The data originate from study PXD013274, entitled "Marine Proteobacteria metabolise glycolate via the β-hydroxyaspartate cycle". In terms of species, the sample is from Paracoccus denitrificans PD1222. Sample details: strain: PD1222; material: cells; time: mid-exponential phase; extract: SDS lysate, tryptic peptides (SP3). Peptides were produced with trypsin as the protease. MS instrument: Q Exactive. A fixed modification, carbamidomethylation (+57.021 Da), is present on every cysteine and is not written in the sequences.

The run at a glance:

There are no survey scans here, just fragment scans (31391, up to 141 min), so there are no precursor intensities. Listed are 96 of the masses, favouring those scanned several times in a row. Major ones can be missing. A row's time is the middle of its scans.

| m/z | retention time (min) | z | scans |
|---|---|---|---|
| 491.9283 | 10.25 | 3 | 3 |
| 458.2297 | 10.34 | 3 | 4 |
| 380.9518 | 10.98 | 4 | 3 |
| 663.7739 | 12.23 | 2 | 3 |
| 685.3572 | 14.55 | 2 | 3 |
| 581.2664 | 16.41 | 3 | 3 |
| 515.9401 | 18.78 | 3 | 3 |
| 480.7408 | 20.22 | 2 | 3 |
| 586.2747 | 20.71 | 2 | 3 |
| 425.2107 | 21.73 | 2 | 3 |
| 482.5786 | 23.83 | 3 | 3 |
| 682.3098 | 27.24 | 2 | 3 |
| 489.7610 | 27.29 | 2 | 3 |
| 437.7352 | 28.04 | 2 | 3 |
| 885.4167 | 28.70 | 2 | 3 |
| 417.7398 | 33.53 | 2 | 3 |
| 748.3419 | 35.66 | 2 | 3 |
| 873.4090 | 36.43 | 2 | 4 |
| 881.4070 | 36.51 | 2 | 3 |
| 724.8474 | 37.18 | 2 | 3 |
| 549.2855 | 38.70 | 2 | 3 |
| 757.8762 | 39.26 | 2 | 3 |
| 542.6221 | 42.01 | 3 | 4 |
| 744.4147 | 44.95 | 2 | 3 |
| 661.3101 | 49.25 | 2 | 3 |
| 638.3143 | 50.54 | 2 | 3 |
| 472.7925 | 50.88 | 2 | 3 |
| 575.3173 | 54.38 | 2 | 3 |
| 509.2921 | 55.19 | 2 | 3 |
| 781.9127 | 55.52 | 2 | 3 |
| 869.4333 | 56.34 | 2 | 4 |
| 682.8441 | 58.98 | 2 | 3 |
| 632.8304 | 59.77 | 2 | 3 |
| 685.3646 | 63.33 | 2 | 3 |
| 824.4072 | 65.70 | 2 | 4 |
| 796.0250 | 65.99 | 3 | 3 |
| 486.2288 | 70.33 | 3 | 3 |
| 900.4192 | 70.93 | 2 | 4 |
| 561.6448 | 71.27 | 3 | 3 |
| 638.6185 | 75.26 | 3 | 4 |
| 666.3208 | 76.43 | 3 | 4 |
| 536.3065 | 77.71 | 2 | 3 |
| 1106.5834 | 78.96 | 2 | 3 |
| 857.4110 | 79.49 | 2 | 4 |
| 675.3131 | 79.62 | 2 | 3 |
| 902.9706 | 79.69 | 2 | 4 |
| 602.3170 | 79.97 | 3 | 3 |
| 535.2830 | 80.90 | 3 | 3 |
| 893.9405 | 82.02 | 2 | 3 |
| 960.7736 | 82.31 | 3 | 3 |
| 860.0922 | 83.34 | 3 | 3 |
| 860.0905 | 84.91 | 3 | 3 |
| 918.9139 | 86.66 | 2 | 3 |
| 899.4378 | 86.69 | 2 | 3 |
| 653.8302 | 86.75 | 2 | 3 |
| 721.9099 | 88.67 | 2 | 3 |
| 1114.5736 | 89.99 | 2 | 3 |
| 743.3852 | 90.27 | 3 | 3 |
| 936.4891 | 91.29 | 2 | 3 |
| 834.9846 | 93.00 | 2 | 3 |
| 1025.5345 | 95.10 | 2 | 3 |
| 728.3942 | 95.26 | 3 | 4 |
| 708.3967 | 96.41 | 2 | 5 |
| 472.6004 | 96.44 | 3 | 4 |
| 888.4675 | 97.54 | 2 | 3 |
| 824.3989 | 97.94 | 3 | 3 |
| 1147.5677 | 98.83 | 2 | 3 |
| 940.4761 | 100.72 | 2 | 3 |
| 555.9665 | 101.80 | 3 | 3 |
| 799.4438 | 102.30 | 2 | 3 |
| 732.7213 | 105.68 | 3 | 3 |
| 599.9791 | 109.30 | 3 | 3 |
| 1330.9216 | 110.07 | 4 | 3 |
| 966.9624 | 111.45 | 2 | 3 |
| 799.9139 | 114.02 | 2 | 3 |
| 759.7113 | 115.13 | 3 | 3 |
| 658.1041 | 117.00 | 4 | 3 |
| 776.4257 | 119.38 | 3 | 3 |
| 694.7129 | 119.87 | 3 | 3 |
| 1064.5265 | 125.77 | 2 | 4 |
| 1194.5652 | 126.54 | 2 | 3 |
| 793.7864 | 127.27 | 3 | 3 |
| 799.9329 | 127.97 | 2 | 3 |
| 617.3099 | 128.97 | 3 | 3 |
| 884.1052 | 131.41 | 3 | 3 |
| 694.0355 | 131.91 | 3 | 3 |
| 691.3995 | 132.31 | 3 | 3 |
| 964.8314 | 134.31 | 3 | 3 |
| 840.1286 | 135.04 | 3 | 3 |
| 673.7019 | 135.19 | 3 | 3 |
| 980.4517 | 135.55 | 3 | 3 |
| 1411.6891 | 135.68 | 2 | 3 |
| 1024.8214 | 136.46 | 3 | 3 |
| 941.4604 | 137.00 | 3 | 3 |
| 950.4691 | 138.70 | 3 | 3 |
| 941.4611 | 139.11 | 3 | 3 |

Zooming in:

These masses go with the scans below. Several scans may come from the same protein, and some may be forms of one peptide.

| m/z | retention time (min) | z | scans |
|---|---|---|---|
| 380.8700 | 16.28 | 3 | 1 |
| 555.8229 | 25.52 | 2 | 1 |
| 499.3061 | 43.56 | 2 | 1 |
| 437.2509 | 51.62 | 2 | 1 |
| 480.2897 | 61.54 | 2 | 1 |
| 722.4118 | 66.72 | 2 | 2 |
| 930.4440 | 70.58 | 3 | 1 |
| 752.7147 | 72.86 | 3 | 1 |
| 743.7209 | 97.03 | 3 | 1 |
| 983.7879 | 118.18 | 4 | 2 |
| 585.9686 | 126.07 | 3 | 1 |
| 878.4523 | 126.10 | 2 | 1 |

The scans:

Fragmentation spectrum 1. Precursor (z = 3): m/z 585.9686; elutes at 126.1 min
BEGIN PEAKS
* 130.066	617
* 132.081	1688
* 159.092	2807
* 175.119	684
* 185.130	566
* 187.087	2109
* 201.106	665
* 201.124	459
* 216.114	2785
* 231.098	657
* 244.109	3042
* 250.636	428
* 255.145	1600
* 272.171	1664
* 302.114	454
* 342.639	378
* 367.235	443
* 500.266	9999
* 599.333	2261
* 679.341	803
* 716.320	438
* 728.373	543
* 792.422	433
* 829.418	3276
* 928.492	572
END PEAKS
Fragment assignments: {"Imm-W": 159.092, "y1": 175.119, "internal-AL": 185.130, "internal-VT": 201.124, "a2": 216.114, "internal-TE": 231.098, "b2": 244.109, "y4++": 250.636, "y2-NH3": 255.145, "y2": 272.171, "internal-WD": 302.114, "y4": 500.266, "y5": 599.333, "y6": 728.373, "y7": 829.418, "y8": 928.492}
Match: GWWDVALVTEVPMPR
Conf.: 99%

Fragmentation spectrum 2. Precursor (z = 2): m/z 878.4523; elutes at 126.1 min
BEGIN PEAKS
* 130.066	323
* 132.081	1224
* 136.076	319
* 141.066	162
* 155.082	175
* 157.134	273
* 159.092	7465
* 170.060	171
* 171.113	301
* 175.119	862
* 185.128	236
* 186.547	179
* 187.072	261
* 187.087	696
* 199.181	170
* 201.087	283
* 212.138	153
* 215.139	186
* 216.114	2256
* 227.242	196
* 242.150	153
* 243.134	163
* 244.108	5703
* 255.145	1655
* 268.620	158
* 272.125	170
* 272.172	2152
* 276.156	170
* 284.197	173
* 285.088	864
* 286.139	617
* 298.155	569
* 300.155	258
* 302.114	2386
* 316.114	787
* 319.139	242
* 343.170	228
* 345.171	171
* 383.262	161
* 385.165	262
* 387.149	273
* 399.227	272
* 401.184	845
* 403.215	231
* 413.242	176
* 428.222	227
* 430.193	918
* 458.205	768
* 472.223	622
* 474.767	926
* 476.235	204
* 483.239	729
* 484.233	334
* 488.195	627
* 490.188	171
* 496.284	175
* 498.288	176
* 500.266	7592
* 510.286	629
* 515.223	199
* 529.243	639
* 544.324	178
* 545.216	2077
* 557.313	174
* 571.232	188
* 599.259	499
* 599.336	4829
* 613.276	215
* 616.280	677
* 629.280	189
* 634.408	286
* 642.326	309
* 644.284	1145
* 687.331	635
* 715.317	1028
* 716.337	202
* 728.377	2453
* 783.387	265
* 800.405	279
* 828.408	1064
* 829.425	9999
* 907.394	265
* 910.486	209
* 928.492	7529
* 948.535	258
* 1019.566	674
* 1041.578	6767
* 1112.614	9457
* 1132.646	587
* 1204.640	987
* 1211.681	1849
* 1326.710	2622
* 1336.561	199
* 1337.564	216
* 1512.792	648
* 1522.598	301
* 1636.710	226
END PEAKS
Same neutral mass as scan 1, at another charge and at about the same time. Shared peaks include that scan's b2, y1, y2, y4, y5, y6, y7 and y8.
Fragment assignments: {"internal-AL-CO": 157.134, "Imm-W": 159.092, "internal-VA": 171.113, "y1": 175.119, "internal-AL": 185.128, "a2": 216.114, "b2": 244.108, "y2-NH3": 255.145, "y2": 272.172, "internal-VAL": 284.197, "internal-DVA": 286.139, "internal-WD": 302.114, "internal-DVAL": 399.227, "internal-WDV": 401.184, "y3": 403.215, "internal-WDVA": 472.223, "y4-NH3": 483.239, "internal-WWD": 488.195, "y4": 500.266, "b4": 545.216, "y5": 599.336, "b5": 644.284, "a6": 687.331, "b6": 715.317, "y6": 728.377, "b7": 828.408, "y7": 829.425, "y8-H2O": 910.486, "y8": 928.492, "y9": 1041.578, "y10": 1112.614, "y11": 1211.681, "y12": 1326.710, "y13": 1512.792}
Match: GWWDVALVTEVPMPR
Conf.: 99%

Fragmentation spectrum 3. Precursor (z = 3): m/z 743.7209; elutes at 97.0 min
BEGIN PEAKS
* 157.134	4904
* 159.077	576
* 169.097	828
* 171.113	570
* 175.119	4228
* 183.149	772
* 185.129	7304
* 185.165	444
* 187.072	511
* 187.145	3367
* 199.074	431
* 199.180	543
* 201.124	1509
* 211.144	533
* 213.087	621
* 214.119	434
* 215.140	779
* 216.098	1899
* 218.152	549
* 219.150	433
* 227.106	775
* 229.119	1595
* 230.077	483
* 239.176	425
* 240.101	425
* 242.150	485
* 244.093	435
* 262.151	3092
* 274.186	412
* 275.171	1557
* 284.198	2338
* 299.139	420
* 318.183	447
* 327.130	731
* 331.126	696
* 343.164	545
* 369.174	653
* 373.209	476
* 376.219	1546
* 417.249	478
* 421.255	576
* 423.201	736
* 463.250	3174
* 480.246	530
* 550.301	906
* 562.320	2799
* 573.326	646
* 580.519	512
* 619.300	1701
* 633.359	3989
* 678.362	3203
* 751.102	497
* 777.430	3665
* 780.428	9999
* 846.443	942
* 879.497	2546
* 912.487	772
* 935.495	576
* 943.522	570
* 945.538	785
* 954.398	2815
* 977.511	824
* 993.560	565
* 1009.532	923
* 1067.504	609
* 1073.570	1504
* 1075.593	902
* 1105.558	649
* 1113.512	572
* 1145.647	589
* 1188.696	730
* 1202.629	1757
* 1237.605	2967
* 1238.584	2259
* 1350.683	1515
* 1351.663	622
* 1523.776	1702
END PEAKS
Fragment assignments: {"a2": 157.134, "internal-TG": 159.077, "internal-AV": 171.113, "b2": 185.129, "y2-NH3": 201.124, "y2": 218.152, "internal-DL": 229.119, "y3": 275.171, "b3": 284.198, "internal-VFA": 318.183, "y4": 376.219, "internal-VFAV": 417.249, "internal-PSHT": 423.201, "y5": 463.250, "y6": 562.320, "b12++": 619.300, "y7": 633.359, "y8": 780.428, "y9": 879.497, "b12": 1237.605, "b13": 1350.683, "y15": 1523.776}
Match: AIVPSHTPFDGDLVFAVSTGAK
Conf.: 99%

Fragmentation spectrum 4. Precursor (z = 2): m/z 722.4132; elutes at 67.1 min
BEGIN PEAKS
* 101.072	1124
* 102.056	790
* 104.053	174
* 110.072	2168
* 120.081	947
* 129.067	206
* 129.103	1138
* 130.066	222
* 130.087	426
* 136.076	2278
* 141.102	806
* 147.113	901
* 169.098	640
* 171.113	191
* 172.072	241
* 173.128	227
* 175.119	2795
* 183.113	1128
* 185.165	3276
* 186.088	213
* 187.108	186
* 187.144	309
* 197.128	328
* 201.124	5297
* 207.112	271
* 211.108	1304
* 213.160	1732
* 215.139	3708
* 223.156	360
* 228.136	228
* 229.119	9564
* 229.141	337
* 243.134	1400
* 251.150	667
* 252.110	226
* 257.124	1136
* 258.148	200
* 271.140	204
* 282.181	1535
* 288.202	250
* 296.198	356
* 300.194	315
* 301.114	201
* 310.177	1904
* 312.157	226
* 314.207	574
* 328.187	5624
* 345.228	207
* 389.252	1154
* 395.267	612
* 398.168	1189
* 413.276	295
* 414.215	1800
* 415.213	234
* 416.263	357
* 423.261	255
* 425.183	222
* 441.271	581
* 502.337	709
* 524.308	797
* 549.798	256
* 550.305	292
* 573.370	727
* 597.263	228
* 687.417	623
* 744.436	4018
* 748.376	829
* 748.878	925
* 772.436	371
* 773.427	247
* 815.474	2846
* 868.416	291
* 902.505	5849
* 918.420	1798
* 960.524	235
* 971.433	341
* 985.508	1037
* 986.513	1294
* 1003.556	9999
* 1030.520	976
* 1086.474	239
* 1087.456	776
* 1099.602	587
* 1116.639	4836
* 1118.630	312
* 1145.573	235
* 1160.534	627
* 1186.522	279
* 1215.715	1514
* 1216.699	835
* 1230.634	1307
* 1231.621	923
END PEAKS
Fragment assignments: {"internal-AG-CO": 101.072, "a1": 102.056, "internal-AG": 129.067, "internal-GN": 172.072, "y1": 175.119, "internal-VI-CO": 185.165, "internal-NA": 186.088, "internal-IT-CO": 187.144, "internal-IT-H2O": 197.128, "a2": 201.124, "b2-H2O": 211.108, "internal-VI": 213.160, "internal-IT": 215.139, "b2": 229.119, "y2": 288.202, "internal-VIT-H2O": 296.198, "a3": 300.194, "b3-H2O": 310.177, "internal-VIT": 314.207, "b3": 328.187, "y3": 389.252, "a4": 413.276, "b4-H2O": 423.261, "b4": 441.271, "y4": 502.337, "b5-H2O": 524.308, "y11-NH3++": 550.305, "y5": 573.370, "y6": 687.417, "y7": 744.436, "y8": 815.474, "y9": 902.505, "y10": 1003.556, "y11": 1116.639, "y12": 1215.715}
Match: EVVITSAGNAITLR
Conf.: 99%

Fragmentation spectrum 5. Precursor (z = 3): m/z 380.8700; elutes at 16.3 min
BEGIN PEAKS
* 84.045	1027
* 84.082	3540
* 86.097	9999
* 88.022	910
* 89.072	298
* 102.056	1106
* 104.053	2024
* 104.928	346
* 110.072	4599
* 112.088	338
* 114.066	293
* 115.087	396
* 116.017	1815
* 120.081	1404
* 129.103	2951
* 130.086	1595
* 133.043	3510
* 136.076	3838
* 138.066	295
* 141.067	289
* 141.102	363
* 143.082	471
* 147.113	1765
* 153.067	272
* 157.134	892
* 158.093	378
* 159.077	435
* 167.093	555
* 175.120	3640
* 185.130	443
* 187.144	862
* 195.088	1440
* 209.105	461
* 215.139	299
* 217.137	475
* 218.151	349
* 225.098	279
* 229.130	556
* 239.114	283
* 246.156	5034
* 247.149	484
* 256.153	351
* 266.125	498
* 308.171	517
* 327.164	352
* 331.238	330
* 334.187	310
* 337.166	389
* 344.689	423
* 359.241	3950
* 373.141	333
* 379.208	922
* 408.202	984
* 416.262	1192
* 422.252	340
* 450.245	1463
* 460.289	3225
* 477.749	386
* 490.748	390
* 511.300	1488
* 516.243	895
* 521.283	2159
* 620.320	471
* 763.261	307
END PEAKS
Fragment assignments: {"Imm-L/I": 86.097, "Imm-H": 110.072, "Imm-R-NH3": 112.088, "internal-AA-CO": 115.087, "Imm-C(cam)": 133.043, "internal-AA": 143.082, "internal-LA-CO": 157.134, "y1-NH3": 158.093, "internal-GH-CO": 167.093, "y1": 175.120, "internal-LA": 185.130, "internal-TL-CO": 187.144, "internal-GH": 195.088, "internal-HA": 209.105, "internal-TL": 215.139, "y2-NH3": 229.130, "y2": 246.156, "internal-GHA": 266.125, "b3": 308.171, "y3": 359.241, "b4": 379.208, "a5": 422.252, "b5": 450.245, "y4": 460.289, "b6": 521.283, "y5": 620.320}
Match: LGHAAACTLAR
Conf.: 99%

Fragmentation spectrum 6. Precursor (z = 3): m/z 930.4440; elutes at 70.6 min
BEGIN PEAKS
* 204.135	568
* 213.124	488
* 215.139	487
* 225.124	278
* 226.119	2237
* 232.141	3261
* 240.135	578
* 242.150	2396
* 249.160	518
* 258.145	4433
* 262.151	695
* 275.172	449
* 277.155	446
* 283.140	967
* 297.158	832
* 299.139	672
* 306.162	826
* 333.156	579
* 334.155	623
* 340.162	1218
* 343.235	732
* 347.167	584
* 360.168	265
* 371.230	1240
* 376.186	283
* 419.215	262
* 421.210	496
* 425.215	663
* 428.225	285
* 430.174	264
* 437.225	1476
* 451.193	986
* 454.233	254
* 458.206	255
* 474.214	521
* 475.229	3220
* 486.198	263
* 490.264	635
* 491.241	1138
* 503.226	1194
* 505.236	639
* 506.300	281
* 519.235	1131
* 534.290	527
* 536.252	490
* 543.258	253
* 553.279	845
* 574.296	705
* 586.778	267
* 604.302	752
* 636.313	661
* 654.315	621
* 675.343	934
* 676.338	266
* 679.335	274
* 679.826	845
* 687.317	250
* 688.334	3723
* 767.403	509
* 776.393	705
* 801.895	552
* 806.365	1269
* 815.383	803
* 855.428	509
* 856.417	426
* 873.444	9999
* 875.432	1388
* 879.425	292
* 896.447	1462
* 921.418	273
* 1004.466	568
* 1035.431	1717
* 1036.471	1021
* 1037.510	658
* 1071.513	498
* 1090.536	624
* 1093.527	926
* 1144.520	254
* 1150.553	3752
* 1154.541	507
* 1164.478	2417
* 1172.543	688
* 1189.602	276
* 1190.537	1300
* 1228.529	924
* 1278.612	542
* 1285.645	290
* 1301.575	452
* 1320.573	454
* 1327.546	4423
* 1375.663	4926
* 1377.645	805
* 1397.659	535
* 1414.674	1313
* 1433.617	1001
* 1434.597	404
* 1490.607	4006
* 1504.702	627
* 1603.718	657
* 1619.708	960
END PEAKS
Fragment assignments: {"internal-TL": 215.139, "internal-PQ": 226.119, "y2": 232.141, "internal-APA": 240.135, "internal-PQG": 283.140, "internal-PAQ": 297.158, "a2": 306.162, "internal-FGGA": 333.156, "b2": 334.155, "internal-PQGG": 340.162, "y3": 347.167, "internal-PAQQ": 425.215, "y8-H2O++": 428.225, "y8++": 437.225, "y4": 475.229, "a5": 491.241, "internal-PQGGY": 503.226, "b5": 519.235, "y5": 574.296, "y6": 675.343, "y13-H2O++": 679.335, "y13-NH3++": 679.826, "y13++": 688.334, "y7": 776.393, "b8": 815.383, "y8-H2O": 855.428, "y8-NH3": 856.417, "y8": 873.444, "b10": 1071.513, "y10": 1093.527, "y11": 1150.553, "b11-H2O": 1154.541, "b11": 1172.543, "y12": 1278.612, "b12": 1285.645, "y13": 1375.663, "b13-NH3": 1397.659, "b13": 1414.674, "y14": 1504.702}
Match: WFGGAPAQQQTLEPQGGYPTTVQDGR
Conf.: 99%
Apparently also in the isolation window: TGVIYYENDSDVNESR, charge 2, m/z 930.92; its peaks: b3 258.145, y2 262.151, b4 371.230, y4 505.236, b5 534.290, y5 604.302, y7 806.365, y9 1035.431, y10 1164.478, y11 1327.546, y12 1490.607

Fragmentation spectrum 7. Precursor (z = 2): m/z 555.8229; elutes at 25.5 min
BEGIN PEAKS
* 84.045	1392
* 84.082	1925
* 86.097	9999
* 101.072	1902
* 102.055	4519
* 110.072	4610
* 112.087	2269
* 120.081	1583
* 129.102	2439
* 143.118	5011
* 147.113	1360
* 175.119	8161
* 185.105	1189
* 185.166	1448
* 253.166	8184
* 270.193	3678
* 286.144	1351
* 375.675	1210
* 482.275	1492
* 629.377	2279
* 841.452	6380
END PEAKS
Fragment assignments: {"Imm-L/I": 86.097, "Imm-R-NH3": 112.087, "y1": 175.119, "b2-NH3": 253.166, "b2": 270.193, "b4": 482.275, "y6": 629.377, "y8": 841.452}
Match: IRPDANGVLR
Conf.: 90%

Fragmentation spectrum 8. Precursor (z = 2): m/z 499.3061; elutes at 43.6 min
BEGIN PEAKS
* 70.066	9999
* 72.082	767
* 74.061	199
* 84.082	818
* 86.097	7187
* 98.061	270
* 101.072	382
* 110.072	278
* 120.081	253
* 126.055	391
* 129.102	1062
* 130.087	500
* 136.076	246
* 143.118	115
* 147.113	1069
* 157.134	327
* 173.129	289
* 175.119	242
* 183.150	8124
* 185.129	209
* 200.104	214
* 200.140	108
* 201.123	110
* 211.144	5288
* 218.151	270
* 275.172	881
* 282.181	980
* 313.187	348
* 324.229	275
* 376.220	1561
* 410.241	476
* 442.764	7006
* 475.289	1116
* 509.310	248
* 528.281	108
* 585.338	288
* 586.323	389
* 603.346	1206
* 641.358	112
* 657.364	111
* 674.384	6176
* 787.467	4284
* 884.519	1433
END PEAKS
Fragment assignments: {"Imm-P": 70.066, "Imm-V": 72.082, "Imm-T": 74.061, "Imm-K-NH3": 84.082, "Imm-L/I": 86.097, "Imm-Q": 101.072, "y1-H2O": 129.102, "y1-NH3": 130.087, "y1": 147.113, "internal-LA-CO": 157.134, "a2": 183.150, "internal-LA": 185.129, "internal-AQ": 200.104, "y2-H2O": 200.140, "y2-NH3": 201.123, "b2": 211.144, "y2": 218.151, "y3": 275.172, "internal-PLA": 282.181, "internal-LAQ": 313.187, "b3": 324.229, "y4": 376.220, "internal-PLAQ": 410.241, "y9++": 442.764, "y5": 475.289, "internal-PLAQV": 509.310, "y6-H2O": 585.338, "y6-NH3": 586.323, "y6": 603.346, "y7-NH3": 657.364, "y7": 674.384, "y8": 787.467, "y9": 884.519}
Match: LPLAQVTGAK
Conf.: 99%

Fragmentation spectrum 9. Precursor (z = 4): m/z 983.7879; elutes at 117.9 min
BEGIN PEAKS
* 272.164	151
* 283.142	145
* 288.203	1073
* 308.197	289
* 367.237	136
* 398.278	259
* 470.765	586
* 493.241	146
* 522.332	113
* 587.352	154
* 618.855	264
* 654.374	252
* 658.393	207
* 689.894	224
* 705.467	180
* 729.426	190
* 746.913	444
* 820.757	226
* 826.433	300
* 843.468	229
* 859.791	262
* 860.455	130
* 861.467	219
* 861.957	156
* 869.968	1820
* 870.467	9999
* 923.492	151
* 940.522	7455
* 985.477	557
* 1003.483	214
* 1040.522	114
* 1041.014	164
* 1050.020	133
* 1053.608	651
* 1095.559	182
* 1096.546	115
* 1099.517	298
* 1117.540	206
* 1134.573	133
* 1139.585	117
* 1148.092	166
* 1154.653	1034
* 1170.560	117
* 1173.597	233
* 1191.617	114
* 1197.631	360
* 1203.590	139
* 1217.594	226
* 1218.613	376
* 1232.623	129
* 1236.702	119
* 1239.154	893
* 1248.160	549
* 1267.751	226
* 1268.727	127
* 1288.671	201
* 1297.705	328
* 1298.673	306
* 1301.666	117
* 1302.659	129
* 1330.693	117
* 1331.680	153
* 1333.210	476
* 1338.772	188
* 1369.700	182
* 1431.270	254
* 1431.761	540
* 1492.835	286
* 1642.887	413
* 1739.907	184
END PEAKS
Fragment assignments: {"internal-TVA": 272.164, "internal-ANP": 283.142, "y2": 288.203, "internal-PPL": 308.197, "b4": 398.278, "y9++": 470.765, "y5": 587.352, "b12++": 618.855, "b13++": 654.374, "y6": 658.393, "b14++": 689.894, "b7": 705.467, "y7": 729.426, "b15++": 746.913, "y8": 843.468, "y9-NH3": 923.492, "y9": 940.522, "y10": 1053.608, "b23-NH3++": 1139.585, "b23++": 1148.092, "y11": 1154.653, "b24++": 1197.631, "b12": 1236.702, "b25-H2O++": 1239.154, "b25++": 1248.160, "y12": 1267.751, "b26-H2O++": 1288.671, "b27++": 1333.210, "y13": 1338.772, "b29-H2O++": 1431.270, "b29-NH3++": 1431.761, "b15": 1492.835}
Match: LVGKPPLPDTFAAANPPHPASDTVTVALTIPNAALADLR
Conf.: 99%

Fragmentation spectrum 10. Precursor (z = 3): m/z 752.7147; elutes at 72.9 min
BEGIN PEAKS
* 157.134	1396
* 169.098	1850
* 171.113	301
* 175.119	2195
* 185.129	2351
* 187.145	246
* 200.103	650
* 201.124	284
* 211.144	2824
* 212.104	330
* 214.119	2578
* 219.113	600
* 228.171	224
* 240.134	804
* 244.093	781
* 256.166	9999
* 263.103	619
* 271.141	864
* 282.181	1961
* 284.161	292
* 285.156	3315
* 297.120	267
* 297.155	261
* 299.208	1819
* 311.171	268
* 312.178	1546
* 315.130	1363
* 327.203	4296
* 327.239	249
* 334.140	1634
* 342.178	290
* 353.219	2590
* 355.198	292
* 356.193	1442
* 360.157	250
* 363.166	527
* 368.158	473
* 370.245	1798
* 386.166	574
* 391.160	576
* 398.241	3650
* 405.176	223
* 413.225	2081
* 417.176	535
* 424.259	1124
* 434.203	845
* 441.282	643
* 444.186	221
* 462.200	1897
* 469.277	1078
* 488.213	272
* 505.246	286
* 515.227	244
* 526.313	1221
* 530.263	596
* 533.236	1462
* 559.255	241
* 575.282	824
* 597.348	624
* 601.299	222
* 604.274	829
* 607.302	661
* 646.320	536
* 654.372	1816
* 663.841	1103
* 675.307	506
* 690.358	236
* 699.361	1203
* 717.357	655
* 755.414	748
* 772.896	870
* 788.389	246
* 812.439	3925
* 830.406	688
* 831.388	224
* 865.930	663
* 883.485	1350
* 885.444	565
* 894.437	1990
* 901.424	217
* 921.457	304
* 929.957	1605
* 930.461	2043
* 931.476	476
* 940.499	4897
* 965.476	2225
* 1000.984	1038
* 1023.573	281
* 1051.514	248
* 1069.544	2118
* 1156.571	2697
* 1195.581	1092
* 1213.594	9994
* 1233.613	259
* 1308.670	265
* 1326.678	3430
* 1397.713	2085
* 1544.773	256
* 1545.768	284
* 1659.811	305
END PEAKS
Fragment assignments: {"internal-AL-CO": 157.134, "internal-LG": 171.113, "y1": 175.119, "internal-AL": 185.129, "internal-AAG": 200.103, "internal-AAA": 214.119, "internal-FA": 219.113, "a3": 228.171, "internal-GAD": 244.093, "b3": 256.166, "internal-DF": 263.103, "internal-AAAG": 271.141, "a4": 299.208, "y2": 312.178, "internal-AGAD": 315.130, "b4": 327.203, "internal-ADF": 334.140, "a5": 370.245, "internal-GADF": 391.160, "b5": 398.241, "internal-ADFA": 405.176, "y3": 413.225, "a6": 441.282, "b6": 469.277, "y4": 526.313, "y5": 597.348, "y13++": 607.302, "y6": 654.372, "y14++": 663.841, "y15-H2O++": 690.358, "y15++": 699.361, "y7": 755.414, "y16++": 772.896, "y8": 812.439, "y17++": 830.406, "y18++": 865.930, "y9": 883.485, "y19++": 894.437, "y20++": 929.957, "b11": 930.461, "y10": 940.499, "y21++": 965.476, "y22++": 1000.984, "y11": 1069.544, "y12": 1156.571, "y13-H2O": 1195.581, "y13": 1213.594, "y14-H2O": 1308.670, "y14": 1326.678, "y15": 1397.713, "y16": 1544.773, "y16 13C": 1545.768, "b20": 1659.811}
Match: AALAAAGADFALGSEGAGTGALTHR
Conf.: 99%

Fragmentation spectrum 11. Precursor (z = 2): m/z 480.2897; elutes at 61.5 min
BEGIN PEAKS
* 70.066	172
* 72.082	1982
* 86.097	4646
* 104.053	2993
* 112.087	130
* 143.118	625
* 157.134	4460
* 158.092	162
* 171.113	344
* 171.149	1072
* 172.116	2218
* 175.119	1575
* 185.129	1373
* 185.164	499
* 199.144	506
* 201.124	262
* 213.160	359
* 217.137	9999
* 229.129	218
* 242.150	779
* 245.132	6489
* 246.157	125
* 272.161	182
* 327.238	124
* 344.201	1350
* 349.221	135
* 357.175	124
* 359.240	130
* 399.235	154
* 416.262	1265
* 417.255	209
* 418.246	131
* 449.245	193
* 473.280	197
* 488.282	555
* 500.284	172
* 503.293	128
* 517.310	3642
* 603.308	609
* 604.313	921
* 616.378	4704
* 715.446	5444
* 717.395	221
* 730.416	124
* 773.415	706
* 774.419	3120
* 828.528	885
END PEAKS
Fragment assignments: {"Imm-V": 72.082, "Imm-L/I": 86.097, "Imm-M": 104.053, "Imm-R-NH3": 112.087, "internal-GL-CO": 143.118, "y1-NH3": 158.092, "internal-GL": 171.113, "internal-VV-CO": 171.149, "y1": 175.119, "internal-LV-CO": 185.164, "internal-VV": 199.144, "internal-VT": 201.124, "internal-LV": 213.160, "a2": 217.137, "y2-NH3": 229.129, "b2": 245.132, "y2": 246.157, "internal-TGL": 272.161, "b3": 344.201, "y7-H2O++": 349.221, "y3": 359.240, "y4-NH3": 399.235, "y4": 416.262, "y5-NH3": 500.284, "y5": 517.310, "y6": 616.378, "y7": 715.446, "y8": 828.528}
Match: MLVVTGLAR
Conf.: 99%
Apparently also in the isolation window: ALGLDALER, charge 2, m/z 479.27; its peaks: b2 185.129, b3 242.150, y4 488.282, y5 603.308, y7 773.415

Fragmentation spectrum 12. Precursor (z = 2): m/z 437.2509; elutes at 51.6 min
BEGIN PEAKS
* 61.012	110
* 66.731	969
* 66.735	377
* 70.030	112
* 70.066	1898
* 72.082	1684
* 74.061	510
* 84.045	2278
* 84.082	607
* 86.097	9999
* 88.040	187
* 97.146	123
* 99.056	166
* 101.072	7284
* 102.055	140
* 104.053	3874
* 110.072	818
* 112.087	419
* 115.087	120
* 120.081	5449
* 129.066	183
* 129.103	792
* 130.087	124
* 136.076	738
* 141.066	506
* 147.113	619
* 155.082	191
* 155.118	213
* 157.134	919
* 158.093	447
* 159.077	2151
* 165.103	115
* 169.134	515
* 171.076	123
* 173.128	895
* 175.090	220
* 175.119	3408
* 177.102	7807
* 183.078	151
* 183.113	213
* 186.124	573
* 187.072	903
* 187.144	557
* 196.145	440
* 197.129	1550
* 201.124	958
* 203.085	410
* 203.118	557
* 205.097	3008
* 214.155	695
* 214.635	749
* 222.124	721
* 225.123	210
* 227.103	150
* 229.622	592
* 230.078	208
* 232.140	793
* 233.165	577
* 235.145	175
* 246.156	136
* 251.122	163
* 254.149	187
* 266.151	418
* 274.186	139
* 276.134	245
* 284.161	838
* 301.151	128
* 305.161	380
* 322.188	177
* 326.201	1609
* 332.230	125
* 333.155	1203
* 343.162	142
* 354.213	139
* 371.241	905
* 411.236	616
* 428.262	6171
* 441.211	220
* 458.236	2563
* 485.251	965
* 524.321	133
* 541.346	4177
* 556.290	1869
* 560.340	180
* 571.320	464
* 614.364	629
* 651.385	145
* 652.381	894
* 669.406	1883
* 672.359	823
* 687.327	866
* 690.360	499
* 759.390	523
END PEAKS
Fragment assignments: {"Imm-P": 70.066, "Imm-V": 72.082, "Imm-Q-NH3": 84.045, "Imm-L/I": 86.097, "Imm-Q": 101.072, "Imm-R-NH3": 112.087, "Imm-F": 120.081, "internal-GP": 155.082, "y1-NH3": 158.093, "internal-PV-CO": 169.134, "y1": 175.119, "a2": 177.102, "internal-PV": 197.129, "b2": 205.097, "y4++": 214.635, "internal-GPV": 254.149, "y2": 274.186, "internal-FQ": 276.134, "a3": 305.161, "b3": 333.155, "y3-NH3": 354.213, "y3": 371.241, "y4-NH3": 411.236, "y4": 428.262, "b5-H2O": 485.251, "y5-NH3": 524.321, "y5": 541.346, "y6-NH3": 652.381, "y6": 669.406}
Match: GFQIGPVR
Conf.: 99%

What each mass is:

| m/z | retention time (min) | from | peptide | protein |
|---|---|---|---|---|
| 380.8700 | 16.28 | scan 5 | LGHAAACTLAR | Peptidase S58, DmpA (A1AZN8) |
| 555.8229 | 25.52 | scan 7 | IRPDANGVLR | Lipoprotein (A1B9H2) |
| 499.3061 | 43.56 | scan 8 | LPLAQVTGAK | Lipoprotein (A1B9H2) |
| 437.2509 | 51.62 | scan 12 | GFQIGPVR | Peptidase S58, DmpA (A1AZN8) |
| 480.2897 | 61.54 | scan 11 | MLVVTGLAR | Lipoprotein (A1B9H2) |
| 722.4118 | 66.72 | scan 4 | EVVITSAGNAITLR | Lipoprotein (A1B9H2) |
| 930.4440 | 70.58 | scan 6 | WFGGAPAQQQTLEPQGGYPTTVQDGR | Lipoprotein (A1B9H2) |
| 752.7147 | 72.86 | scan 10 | AALAAAGADFALGSEGAGTGALTHR | Peptidase S58, DmpA (A1AZN8) |
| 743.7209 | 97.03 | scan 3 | AIVPSHTPFDGDLVFAVSTGAK | Peptidase S58, DmpA (A1AZN8) |
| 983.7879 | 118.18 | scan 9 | LVGKPPLPDTFAAANPPHPASDTVTVALTIPNAALADLR | Lipoprotein (A1B9H2) |
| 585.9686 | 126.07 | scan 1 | GWWDVALVTEVPMPR | Lipoprotein (A1B9H2) |
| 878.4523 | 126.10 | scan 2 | GWWDVALVTEVPMPR | Lipoprotein (A1B9H2) |

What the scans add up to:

- Scans 1, 2, 4, 6, 7, 8, 9 and 11: 7 peptides of Lipoprotein (Pden_4100, A1B9H2). These scans cover residues 32-67, 76-84, 87-101, 104-113 and 116-168 of its 169 residues.
- Scans 3, 5, 10 and 12: 4 peptides of Peptidase S58, DmpA (Pden_0620, A1AZN8). These scans cover residues 95-102, 133-157, 261-282 and 294-304 of its 327 residues.